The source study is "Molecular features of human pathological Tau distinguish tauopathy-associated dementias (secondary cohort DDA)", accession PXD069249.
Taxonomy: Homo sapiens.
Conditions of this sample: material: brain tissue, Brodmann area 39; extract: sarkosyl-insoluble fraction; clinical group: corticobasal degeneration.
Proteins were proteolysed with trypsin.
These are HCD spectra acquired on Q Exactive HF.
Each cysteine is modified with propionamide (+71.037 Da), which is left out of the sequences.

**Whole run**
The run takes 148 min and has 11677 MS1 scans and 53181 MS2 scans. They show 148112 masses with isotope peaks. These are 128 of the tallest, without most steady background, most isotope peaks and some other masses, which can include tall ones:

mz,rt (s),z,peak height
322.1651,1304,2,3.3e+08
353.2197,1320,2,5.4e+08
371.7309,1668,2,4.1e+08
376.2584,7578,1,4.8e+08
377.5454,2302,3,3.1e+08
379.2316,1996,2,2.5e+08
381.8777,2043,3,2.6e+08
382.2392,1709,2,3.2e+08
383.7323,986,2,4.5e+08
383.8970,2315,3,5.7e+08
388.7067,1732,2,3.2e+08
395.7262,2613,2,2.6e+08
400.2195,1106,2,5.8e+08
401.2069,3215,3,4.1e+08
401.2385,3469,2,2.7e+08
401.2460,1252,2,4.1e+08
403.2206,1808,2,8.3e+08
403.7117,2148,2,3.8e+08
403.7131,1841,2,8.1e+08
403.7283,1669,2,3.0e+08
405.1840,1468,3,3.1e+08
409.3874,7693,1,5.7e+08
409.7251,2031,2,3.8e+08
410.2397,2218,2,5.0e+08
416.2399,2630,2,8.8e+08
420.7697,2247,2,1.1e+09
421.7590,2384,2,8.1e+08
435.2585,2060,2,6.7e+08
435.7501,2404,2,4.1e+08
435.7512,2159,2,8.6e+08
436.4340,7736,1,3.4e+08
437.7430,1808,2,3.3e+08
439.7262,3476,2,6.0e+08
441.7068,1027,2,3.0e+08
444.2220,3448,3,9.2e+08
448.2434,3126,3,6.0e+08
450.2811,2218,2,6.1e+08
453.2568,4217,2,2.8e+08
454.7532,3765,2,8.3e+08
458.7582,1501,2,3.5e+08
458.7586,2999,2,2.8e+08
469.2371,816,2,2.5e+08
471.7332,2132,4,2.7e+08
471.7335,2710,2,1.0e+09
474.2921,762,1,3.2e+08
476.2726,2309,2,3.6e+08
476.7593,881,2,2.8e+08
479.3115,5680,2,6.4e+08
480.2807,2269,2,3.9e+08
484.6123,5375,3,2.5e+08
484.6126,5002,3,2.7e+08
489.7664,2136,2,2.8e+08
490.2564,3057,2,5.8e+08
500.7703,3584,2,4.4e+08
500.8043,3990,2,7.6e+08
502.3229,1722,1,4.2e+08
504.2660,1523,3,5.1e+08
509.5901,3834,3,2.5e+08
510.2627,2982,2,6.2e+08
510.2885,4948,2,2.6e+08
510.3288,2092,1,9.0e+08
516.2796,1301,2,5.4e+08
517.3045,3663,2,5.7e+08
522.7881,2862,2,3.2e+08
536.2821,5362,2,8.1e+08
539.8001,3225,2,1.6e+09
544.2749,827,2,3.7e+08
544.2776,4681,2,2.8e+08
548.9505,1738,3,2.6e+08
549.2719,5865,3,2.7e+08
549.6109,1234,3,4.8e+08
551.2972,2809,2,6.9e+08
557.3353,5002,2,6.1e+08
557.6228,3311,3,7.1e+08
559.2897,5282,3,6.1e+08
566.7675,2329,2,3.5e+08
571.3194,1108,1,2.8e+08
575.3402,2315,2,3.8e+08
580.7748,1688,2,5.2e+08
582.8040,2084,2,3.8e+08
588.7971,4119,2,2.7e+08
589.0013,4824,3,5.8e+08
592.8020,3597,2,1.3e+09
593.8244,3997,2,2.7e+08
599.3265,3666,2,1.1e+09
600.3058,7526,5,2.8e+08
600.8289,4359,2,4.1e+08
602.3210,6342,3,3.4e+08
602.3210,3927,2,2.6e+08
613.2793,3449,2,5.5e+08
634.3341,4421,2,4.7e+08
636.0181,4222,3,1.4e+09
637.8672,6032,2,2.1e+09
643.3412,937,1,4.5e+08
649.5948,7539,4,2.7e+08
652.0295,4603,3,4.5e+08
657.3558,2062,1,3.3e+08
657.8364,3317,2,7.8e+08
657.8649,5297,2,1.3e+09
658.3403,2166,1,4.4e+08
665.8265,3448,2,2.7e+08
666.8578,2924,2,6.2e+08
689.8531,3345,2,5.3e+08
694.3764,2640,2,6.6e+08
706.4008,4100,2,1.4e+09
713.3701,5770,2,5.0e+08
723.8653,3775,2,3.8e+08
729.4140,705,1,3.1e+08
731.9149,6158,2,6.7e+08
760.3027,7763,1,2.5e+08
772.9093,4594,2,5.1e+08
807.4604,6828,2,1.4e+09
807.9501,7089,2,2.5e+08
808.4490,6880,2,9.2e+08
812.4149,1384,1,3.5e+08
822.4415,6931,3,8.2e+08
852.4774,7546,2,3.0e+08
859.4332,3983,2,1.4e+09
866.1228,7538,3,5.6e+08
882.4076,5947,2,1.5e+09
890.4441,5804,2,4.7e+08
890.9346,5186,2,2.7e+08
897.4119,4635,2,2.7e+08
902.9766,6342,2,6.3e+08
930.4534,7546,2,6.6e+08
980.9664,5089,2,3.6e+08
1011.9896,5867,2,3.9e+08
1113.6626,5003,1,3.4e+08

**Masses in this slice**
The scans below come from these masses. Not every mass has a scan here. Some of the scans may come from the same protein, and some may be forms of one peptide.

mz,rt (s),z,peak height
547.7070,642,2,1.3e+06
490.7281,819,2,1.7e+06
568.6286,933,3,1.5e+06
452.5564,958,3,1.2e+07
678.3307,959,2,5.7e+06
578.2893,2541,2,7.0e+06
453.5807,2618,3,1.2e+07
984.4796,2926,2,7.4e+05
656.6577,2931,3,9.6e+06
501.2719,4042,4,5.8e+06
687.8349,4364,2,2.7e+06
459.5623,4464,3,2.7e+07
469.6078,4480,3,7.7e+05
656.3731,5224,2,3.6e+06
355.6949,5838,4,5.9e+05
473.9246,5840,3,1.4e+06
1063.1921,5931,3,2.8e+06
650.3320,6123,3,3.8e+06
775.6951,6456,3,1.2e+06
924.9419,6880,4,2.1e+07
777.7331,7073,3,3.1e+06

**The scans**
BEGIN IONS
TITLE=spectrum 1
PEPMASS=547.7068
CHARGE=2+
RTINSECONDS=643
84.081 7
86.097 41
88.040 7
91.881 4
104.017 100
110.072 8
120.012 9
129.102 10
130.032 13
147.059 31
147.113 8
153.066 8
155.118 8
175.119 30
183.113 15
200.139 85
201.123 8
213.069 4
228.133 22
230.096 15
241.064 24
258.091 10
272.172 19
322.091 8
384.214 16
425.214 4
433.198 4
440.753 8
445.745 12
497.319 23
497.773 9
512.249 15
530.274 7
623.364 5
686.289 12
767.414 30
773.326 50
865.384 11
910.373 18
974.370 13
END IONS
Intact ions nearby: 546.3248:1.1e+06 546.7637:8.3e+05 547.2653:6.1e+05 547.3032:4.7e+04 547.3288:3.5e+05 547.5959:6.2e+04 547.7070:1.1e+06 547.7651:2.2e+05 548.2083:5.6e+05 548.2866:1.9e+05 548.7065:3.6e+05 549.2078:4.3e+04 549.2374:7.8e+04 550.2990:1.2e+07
Ranking:
* CM(+15.99)SCSSYR (prob. 99%)
Peak identities: 175.119 y1 +R | 425.214 y3 +SY | 512.249 y4 +S | 686.289 y5 +C | 773.326 y6 +S | 322.091 b2 +CM(+15.99) | 258.091 b2-CH4SO | 147.059 a1

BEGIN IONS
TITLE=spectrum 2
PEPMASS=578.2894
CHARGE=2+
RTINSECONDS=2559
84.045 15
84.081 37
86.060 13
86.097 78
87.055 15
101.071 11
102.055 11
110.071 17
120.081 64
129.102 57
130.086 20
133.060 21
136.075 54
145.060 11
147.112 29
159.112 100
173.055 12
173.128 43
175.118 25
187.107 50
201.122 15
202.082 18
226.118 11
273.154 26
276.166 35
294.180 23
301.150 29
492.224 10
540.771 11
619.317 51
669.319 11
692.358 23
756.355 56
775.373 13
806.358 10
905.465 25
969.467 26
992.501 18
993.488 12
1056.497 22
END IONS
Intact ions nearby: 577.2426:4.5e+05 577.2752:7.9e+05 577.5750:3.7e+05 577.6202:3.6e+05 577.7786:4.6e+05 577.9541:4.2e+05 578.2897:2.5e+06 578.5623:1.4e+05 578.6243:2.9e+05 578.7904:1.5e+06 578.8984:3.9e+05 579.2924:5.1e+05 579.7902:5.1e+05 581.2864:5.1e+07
Ranking:
* VSGGVSEM(+15.99)VFK (prob. 99%)
Peak identities: 147.112 y1 +K | 294.180 y2 +F | 669.319 y5 +EM(+15.99)V | 756.355 y6 +S | 969.467 y9 +GGV | 1056.497 y10 +S | 187.107 b2 +VS | 301.150 b4 +GG | 129.102 y1-H2O | 130.086 y1-NH3 | 692.358 y6-CH4SO | 905.465 y9-CH4SO | 992.501 y10-CH4SO | 226.118 b3-H2O | 159.112 a2 | 273.154 a4 | 202.082 internal-SGG | 84.045 immonium E-H2O | 84.081 immonium K-NH3 | 102.055 immonium E | 120.081 immonium F

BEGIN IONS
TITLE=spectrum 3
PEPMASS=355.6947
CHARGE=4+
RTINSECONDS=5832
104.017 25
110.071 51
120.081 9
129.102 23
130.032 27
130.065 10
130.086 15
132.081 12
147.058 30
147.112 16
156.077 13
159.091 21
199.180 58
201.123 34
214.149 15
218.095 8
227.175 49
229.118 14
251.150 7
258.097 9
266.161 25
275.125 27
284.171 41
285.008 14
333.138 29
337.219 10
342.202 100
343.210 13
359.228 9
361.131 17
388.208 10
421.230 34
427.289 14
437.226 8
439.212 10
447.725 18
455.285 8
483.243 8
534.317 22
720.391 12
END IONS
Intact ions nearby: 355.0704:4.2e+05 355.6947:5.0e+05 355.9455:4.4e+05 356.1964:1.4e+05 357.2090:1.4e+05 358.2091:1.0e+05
Ranking:
* LLDIACWIHHK (prob. 99%)
Peak identities: 147.112 y1 +K | 284.171 y2 +H | 421.230 y3 +H | 534.317 y4 +I | 720.391 y5 +W | 447.725 y6++ +C | 483.243 y7++ +A | 227.175 b2 +LL | 342.202 b3 +D | 455.285 b4 +I | 129.102 y1-H2O | 130.086 y1-NH3 | 266.161 y2-H2O | 439.212 y6-NH3++ | 199.180 a2 | 427.289 a4 | 201.123 internal-LD-CO | 229.118 internal-LD | 251.150 internal-IH | 275.125 internal-HH | 333.138 internal-CW-CO | 361.131 internal-CW | 388.208 internal-IHH | 437.226 internal-WIH | 110.071 immonium H | 159.091 immonium W

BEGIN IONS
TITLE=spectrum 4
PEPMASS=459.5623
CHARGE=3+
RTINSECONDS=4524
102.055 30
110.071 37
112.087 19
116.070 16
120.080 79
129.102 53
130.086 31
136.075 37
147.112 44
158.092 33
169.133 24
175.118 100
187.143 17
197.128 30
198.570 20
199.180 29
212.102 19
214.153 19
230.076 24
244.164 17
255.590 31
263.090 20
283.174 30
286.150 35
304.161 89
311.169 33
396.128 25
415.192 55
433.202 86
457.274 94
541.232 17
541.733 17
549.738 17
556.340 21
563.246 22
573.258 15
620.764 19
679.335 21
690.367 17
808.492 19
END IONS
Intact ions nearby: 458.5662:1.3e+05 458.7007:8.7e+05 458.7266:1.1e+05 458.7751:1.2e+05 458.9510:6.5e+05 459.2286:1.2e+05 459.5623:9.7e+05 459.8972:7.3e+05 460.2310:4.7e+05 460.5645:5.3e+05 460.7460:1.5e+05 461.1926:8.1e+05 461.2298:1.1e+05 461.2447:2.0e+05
Ranking:
* WDLSAQQIEER isolated at M+2 (prob. 80%)
* anything else (prob. 20%)
Peak identities: 175.118 y1 +R | 304.161 y2 +E | 433.202 y3 +E | 415.192 b3 +WDL | 573.258 b5 +SA | 158.092 y1-NH3 | 286.150 y2-H2O | 102.055 immonium E | 112.087 immonium R-NH3

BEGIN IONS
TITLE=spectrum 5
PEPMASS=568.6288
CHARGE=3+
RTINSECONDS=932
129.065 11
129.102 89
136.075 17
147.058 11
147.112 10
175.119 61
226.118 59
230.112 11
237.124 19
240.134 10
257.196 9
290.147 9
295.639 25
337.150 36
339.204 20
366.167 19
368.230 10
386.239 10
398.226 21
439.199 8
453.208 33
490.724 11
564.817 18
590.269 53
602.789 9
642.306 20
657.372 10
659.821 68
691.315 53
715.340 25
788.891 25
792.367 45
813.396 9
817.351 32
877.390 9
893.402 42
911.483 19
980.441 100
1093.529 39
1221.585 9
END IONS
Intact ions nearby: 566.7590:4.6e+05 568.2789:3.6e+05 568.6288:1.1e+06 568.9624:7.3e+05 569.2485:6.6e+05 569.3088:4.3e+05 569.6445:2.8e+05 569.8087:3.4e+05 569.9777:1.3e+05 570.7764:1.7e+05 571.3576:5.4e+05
Ranking:
* KKEPQISTTTHYN(+0.98)R (prob. 99%)
Peak identities: 175.119 y1 +R | 290.147 y2 +N(+0.98) | 453.208 y3 +Y | 590.269 y4 +H | 295.639 y4++ | 691.315 y5 +T | 792.367 y6 +T | 893.402 y7 +T | 980.441 y8 +S | 490.724 y8++ | 1093.529 y9 +I | 1221.585 y10 +Q | 659.821 y11++ +P | 257.196 b2 +KK | 129.102 b2++ | 386.239 b3 +E | 602.789 y10-NH3++ | 715.340 y12-H2O++ | 368.230 b3-H2O | 226.118 internal-PQ | 339.204 internal-PQI | 136.075 immonium Y

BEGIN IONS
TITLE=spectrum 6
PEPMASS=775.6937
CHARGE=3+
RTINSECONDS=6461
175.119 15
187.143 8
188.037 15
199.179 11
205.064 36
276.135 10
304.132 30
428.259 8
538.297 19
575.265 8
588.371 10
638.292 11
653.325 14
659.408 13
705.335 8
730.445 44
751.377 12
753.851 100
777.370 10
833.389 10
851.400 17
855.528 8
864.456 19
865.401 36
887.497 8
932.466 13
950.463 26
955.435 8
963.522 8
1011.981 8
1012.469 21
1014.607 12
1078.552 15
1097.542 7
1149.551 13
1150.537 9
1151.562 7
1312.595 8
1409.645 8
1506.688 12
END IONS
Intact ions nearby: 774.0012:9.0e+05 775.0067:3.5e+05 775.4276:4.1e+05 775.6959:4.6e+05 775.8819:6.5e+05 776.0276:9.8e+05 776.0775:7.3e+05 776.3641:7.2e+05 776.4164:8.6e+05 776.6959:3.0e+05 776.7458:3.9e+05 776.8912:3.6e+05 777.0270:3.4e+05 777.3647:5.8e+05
Ranking:
* GM(+15.99)VLLCDPPYHFPDDLSYR (prob. 99%)
Peak identities: 175.119 y1 +R | 538.297 y4 +LSY | 653.325 y5 +D | 865.401 y7 +PD | 1012.469 y8 +F | 575.265 y9++ +H | 1312.595 y10 +Y | 1409.645 y11 +P | 705.335 y11++ | 1506.688 y12 +P | 753.851 y12++ | 205.064 b2 +GM(+15.99) | 304.132 b3 +V | 276.135 a3
Probably co-isolated: EQASHLGGAVFSGAGNIAAATGLVK, charge 3, m/z 776.08; its peaks: 588.371 y6 | 659.408 y7 | 730.445 y8 | 851.400 b9 | 950.463 b10 | 1097.542 b11

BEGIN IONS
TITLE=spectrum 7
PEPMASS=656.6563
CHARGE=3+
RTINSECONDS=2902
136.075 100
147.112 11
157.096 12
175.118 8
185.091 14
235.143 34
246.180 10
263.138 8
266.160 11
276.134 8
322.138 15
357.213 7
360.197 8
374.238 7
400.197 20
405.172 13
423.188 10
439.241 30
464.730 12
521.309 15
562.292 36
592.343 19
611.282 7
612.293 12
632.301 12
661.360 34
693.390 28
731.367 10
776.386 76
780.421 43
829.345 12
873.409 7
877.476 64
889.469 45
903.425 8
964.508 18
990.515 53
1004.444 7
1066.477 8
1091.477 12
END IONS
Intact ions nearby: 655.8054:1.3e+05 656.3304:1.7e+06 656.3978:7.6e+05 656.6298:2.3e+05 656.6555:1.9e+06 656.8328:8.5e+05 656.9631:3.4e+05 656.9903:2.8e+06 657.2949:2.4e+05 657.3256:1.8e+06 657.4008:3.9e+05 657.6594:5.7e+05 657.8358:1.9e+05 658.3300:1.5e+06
Ranking:
* YVHKDETMSPSTAFQVK (prob. 99%)
Peak identities: 147.112 y1 +K | 246.180 y2 +V | 374.238 y3 +Q | 521.309 y4 +F | 592.343 y5 +A | 693.390 y6 +T | 780.421 y7 +S | 877.476 y8 +P | 439.241 y8++ | 964.508 y9 +S | 263.138 b2 +YV | 400.197 b3 +H | 873.409 b7 | 1004.444 b8 +M | 1091.477 b9 +S | 357.213 y3-NH3 | 235.143 a2 | 157.096 internal-SP-CO | 185.091 internal-SP | 266.160 internal-HK | 276.134 internal-FQ | 632.301 internal-PSTAFQ | 136.075 immonium Y

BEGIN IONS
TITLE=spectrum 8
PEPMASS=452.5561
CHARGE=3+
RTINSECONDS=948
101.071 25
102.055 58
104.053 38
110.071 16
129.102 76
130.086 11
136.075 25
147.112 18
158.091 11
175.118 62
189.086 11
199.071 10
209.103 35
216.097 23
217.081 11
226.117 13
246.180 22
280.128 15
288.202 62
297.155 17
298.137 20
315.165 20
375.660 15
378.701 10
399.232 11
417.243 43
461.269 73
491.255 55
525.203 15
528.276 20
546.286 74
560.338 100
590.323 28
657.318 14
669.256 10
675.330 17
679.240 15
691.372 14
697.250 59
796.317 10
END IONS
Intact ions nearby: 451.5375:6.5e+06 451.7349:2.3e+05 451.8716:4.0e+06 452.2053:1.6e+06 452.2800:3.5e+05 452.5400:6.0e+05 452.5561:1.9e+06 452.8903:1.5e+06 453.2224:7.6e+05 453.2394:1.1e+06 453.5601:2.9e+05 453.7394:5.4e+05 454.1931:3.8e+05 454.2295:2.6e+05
Ranking:
* AHSDGGDGVVSQVK (prob. 99%)
Peak identities: 147.112 y1 +K | 246.180 y2 +V | 461.269 y4 +SQ | 560.338 y5 +V | 209.103 b2 +AH | 525.203 b6 | 697.250 b8 +DG | 796.317 b9 +V | 129.102 y1-H2O | 130.086 y1-NH3 | 679.240 b8-H2O | 669.256 a8 | 297.155 internal-VSQ-H2O | 315.165 internal-VSQ | 101.071 immonium Q | 110.071 immonium H

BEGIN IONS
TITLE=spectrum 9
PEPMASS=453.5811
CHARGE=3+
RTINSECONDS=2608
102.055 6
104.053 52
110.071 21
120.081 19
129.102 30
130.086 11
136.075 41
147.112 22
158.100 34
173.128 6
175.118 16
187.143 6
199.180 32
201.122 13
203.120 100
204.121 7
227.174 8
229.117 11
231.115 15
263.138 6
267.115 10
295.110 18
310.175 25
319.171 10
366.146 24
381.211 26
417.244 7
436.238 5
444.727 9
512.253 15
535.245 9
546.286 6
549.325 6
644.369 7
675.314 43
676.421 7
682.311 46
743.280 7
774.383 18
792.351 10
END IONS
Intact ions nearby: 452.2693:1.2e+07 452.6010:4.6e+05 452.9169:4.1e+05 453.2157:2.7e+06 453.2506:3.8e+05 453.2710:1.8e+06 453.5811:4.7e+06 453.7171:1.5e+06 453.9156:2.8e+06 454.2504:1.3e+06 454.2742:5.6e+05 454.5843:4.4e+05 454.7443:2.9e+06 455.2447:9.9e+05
Ranking:
* LIHSDEILTSTK isolated at M+2 (prob. 70%)
* anything else (prob. 30%)
Peak identities: 147.112 y1 +K | 436.238 y4 +TST | 549.325 y5 +L | 227.174 b2 +LI | 129.102 y1-H2O | 130.086 y1-NH3 | 546.286 b10-H2O++ | 199.180 a2 | 102.055 immonium E | 110.071 immonium H

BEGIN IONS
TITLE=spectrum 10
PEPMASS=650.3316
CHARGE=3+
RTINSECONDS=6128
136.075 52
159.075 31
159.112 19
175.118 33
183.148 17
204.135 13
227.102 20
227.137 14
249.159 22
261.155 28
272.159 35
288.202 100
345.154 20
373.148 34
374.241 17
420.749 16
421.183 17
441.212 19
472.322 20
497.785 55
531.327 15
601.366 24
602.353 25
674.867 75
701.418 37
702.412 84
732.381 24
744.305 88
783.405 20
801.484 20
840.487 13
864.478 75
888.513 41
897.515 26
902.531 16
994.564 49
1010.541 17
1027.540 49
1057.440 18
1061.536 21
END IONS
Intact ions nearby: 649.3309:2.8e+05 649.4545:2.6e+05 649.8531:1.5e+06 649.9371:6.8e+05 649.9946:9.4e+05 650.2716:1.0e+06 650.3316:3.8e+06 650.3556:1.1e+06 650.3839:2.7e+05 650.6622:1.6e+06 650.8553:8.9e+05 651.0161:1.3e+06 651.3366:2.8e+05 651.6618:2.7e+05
Ranking:
* (-17.03)-QNFIDPLQNLHDKDLR (prob. 99%)
Peak identities: 175.118 y1 +R | 288.202 y2 +L | 531.327 y4 +KD | 783.405 y6 +HD | 1010.541 y8 +NL | 674.867 y11++ +PLQ | 732.381 y12++ +D | 373.148 b3 +(-17.03)-QNF | 345.154 a3
Probably co-isolated: SALYYVDLIGGK, charge 2, m/z 649.85; its peaks: 159.075 b2 | 204.135 y2 | 261.155 y3 | 272.159 b3 | 374.241 y4 | 602.353 y6 | 701.418 y7 | 864.478 y8 | 1027.540 y9

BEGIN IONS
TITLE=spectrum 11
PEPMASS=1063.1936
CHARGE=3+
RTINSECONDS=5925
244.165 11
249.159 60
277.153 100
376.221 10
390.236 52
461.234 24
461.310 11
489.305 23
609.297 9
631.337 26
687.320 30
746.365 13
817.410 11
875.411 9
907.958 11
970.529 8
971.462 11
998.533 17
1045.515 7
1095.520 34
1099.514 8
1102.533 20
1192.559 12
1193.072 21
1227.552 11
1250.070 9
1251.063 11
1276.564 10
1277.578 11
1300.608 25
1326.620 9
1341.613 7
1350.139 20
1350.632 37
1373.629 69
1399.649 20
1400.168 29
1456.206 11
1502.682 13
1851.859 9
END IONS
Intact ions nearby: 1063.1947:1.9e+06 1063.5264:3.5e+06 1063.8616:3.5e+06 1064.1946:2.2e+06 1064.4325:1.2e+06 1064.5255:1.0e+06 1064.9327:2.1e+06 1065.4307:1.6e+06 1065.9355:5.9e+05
Ranking:
* YLIVVTDGHPLEGYKEPCGGLEDAVNEAK (prob. 99%)
Peak identities: 461.234 y4 | 631.337 y6 +AV | 746.365 y7 +D | 875.411 y8 +E | 1045.515 y10 +GL | 1102.533 y11 +G | 1276.564 y12 +C | 1373.629 y13 +P | 687.320 y13++ | 1502.682 y14 +E | 1095.520 y20++ | 1192.559 y22++ +GH | 1250.070 y23++ +D | 1300.608 y24++ +T | 1350.139 y25++ +V | 1399.649 y26++ +V | 1456.206 y27++ +I | 277.153 b2 +YL | 390.236 b3 +I | 489.305 b4 +V | 998.533 b9 | 907.958 b16++ | 971.462 y9-NH3 | 1341.613 y25-NH3++ | 249.159 a2 | 461.310 a4 | 970.529 a9 | 1277.578 y12 13C | 1350.632 y25++ 13C

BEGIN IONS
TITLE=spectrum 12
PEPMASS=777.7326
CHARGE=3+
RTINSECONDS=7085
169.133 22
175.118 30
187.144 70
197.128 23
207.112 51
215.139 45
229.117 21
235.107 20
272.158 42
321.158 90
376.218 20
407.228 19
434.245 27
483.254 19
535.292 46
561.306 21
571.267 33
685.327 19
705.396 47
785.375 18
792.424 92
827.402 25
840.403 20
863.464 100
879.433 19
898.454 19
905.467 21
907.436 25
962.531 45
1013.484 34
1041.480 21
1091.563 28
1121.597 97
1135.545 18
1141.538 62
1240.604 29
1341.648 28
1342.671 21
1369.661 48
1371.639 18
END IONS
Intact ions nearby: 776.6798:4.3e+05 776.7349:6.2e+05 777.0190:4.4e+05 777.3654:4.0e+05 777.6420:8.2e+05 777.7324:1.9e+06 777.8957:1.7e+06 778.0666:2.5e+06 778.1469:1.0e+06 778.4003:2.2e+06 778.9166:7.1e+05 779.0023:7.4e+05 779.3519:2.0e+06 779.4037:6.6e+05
Ranking:
* AYWQVHLDQVEVASGLTLCK (prob. 99%)
Peak identities: 321.158 y2 +CK | 434.245 y3 +L | 535.292 y4 +T | 705.396 y6 +GL | 792.424 y7 +S | 863.464 y8 +A | 962.531 y9 +V | 1091.563 y10 +E | 235.107 b2 +AY | 785.375 b6 | 898.454 b7 +L | 1013.484 b8 +D | 1141.538 b9 +Q | 571.267 b9++ | 1240.604 b10 +V | 1369.661 b11 +E | 685.327 b11++ | 207.112 a2 | 1341.648 a11 | 187.144 internal-LT-CO | 197.128 internal-LT-H2O | 215.139 internal-LT | 229.117 internal-LD | 272.158 internal-GLT

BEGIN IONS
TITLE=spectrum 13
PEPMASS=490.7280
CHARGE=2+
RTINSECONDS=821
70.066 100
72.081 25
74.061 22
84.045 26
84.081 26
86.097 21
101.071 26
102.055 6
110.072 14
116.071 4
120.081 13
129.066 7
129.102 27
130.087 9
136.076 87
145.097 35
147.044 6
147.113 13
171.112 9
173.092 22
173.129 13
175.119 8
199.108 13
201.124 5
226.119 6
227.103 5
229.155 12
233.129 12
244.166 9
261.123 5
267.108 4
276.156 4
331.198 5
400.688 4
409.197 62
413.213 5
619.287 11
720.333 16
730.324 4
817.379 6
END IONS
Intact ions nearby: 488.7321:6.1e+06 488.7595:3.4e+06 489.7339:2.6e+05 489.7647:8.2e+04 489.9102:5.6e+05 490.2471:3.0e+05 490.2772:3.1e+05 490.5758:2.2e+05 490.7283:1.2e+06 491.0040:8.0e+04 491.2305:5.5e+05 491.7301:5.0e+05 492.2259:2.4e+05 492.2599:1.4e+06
Ranking:
* YPTCNSPK (prob. 99%)
Peak identities: 147.113 y1 +K | 244.166 y2 +P | 331.198 y3 +S | 619.287 y5 +CN | 720.333 y6 +T | 817.379 y7 +P | 409.197 y7++ | 261.123 b2 +YP | 129.102 y1-H2O | 130.087 y1-NH3 | 400.688 y7-NH3++ | 233.129 a2 | 171.112 internal-PT-CO | 199.108 internal-PT | 70.066 immonium P | 74.061 immonium T | 84.081 immonium K-NH3 | 136.076 immonium Y

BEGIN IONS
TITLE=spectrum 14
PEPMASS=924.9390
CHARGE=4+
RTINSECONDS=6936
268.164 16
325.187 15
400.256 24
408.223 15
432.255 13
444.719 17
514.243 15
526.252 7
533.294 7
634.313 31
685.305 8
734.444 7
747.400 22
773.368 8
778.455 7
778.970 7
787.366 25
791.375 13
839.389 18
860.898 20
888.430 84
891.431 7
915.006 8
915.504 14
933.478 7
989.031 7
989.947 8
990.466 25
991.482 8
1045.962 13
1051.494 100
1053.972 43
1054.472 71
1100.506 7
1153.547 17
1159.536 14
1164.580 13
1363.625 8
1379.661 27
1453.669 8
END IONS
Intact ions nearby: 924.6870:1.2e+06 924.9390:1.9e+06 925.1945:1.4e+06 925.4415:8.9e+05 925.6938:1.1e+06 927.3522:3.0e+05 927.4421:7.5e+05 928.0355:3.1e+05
Ranking:
* YGHGVSEEDKGFGPIFEEQPINTIYPEESLEGK isolated at M+1 (prob. 70%)
* YGHGVSEEDKGFGPIFEEQ(+0.98)PINTIYPEESLEGK (prob. 15%)
* anything else (prob. 15%)
Either deamidation, or the instrument picked a heavier isotope.
Peak identities (first sequence): 533.294 y5 | 791.375 y7 +EE | 888.430 y8 +P | 444.719 y8++ | 1051.494 y9 +Y | 526.252 y9++ | 1164.580 y10 +I | 1379.661 y12 +NT | 514.243 b5 | 787.366 b15++ | 860.898 b16++ +F | 989.947 b18++ +EE | 1053.972 b19++ +Q | 773.368 y7-H2O | 268.164 internal-GPI | 325.187 internal-PIN | 685.305 internal-PEESLE | 1054.472 b19++ 13C

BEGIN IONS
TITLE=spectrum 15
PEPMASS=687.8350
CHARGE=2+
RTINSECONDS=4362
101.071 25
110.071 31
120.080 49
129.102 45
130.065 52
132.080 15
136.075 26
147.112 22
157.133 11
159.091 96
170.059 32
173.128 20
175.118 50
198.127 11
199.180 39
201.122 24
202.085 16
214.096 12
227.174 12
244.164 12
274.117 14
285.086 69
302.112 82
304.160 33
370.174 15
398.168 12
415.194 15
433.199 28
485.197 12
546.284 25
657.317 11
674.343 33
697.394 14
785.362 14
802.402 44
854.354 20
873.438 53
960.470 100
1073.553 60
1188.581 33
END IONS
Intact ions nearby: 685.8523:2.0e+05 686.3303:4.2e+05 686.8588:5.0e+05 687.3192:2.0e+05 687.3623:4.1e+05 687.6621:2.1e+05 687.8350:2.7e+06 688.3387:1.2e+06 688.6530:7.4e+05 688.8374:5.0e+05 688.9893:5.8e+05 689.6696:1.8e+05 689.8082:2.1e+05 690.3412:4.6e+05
Ranking:
* WDLSAQQIEER (prob. 99%)
Peak identities: 175.118 y1 +R | 304.160 y2 +E | 433.199 y3 +E | 546.284 y4 +I | 674.343 y5 +Q | 802.402 y6 +Q | 873.438 y7 +A | 960.470 y8 +S | 1073.553 y9 +L | 1188.581 y10 +D | 302.112 b2 +WD | 415.194 b3 +L | 657.317 y5-NH3 | 274.117 a2 | 173.128 internal-LS-CO | 201.122 internal-LS | 101.071 immonium Q | 159.091 immonium W

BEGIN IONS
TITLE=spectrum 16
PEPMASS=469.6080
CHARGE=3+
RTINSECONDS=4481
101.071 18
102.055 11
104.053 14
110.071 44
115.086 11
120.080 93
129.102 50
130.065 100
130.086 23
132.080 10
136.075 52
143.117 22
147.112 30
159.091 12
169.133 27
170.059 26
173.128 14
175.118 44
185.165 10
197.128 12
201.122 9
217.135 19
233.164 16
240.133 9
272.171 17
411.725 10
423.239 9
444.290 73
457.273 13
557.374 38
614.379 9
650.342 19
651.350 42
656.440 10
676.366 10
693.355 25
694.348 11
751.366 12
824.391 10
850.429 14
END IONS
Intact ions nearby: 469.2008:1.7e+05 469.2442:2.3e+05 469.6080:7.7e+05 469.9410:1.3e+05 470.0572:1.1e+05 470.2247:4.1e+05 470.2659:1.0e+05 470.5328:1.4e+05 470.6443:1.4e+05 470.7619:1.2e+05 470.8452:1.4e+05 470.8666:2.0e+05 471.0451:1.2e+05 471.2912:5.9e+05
Ranking:
* AKDHGLEVLGLVR (prob. 90%)
Peak identities: 175.118 y1 +R | 444.290 y4 +GLV | 557.374 y5 +L | 656.440 y6 +V | 751.366 b7 | 850.429 b8 +V | 102.055 immonium E | 110.071 immonium H

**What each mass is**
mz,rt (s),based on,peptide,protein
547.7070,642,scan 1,CM(+15.99)SCSSYR,PTPRZ1
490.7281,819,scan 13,YPTCNSPK,PTPRZ1
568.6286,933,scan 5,KKEPQISTTTHYN(+0.98)R,PTPRZ1
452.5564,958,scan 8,AHSDGGDGVVSQVK,CNTN1
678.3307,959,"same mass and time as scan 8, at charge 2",AHSDGGDGVVSQVK,CNTN1
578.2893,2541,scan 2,VSGGVSEM(+15.99)VFK,PTPRZ1
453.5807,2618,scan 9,LIHSDEILTSTK isolated at M+2 (uncertain),"PTPRZ1, if the peptide is right"
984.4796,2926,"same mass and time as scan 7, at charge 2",YVHKDETMSPSTAFQVK,CNTN1
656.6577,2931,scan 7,YVHKDETMSPSTAFQVK,CNTN1
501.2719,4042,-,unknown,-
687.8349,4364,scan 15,WDLSAQQIEER,THOP1
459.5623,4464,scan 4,WDLSAQQIEER isolated at M+2 (uncertain),"THOP1, if the peptide is right"
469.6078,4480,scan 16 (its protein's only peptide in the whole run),AKDHGLEVLGLVR,NUDT16 (rests on one peptide)
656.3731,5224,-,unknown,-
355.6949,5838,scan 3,LLDIACWIHHK,CTSD
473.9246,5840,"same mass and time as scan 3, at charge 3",LLDIACWIHHK,CTSD
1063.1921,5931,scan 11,YLIVVTDGHPLEGYKEPCGGLEDAVNEAK,COL6A1
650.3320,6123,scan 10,(-17.03)-QNFIDPLQNLHDKDLR,SH3GL2
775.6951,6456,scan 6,GM(+15.99)VLLCDPPYHFPDDLSYR,CNTN1
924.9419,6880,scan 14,YGHGVSEEDKGFGPIFEEQPINTIYPEESLEGK isolated at M+1 (uncertain),CNTN1
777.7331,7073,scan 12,AYWQVHLDQVEVASGLTLCK,CTSD

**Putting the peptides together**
- Scans 1, 2, 5 and 13: 4 peptides of Receptor-type tyrosine-protein phosphatase zeta (PTPRZ1, P23471). These scans cover residues 53-60, 112-122, 456-469 and 1442-1449 of its 2315 residues. Scan 9 may belong here too.
- Scans 3 and 12: 2 peptides of Cathepsin D (CTSD, P07339). These scans cover residues 112-122 and 268-287 of its 412 residues.
- Scans 6, 7, 8 and 14: 4 peptides of Contactin-1 (CNTN1, Q12860). These scans cover residues 28-60, 153-171, 767-783 and 978-991 of its 1018 residues.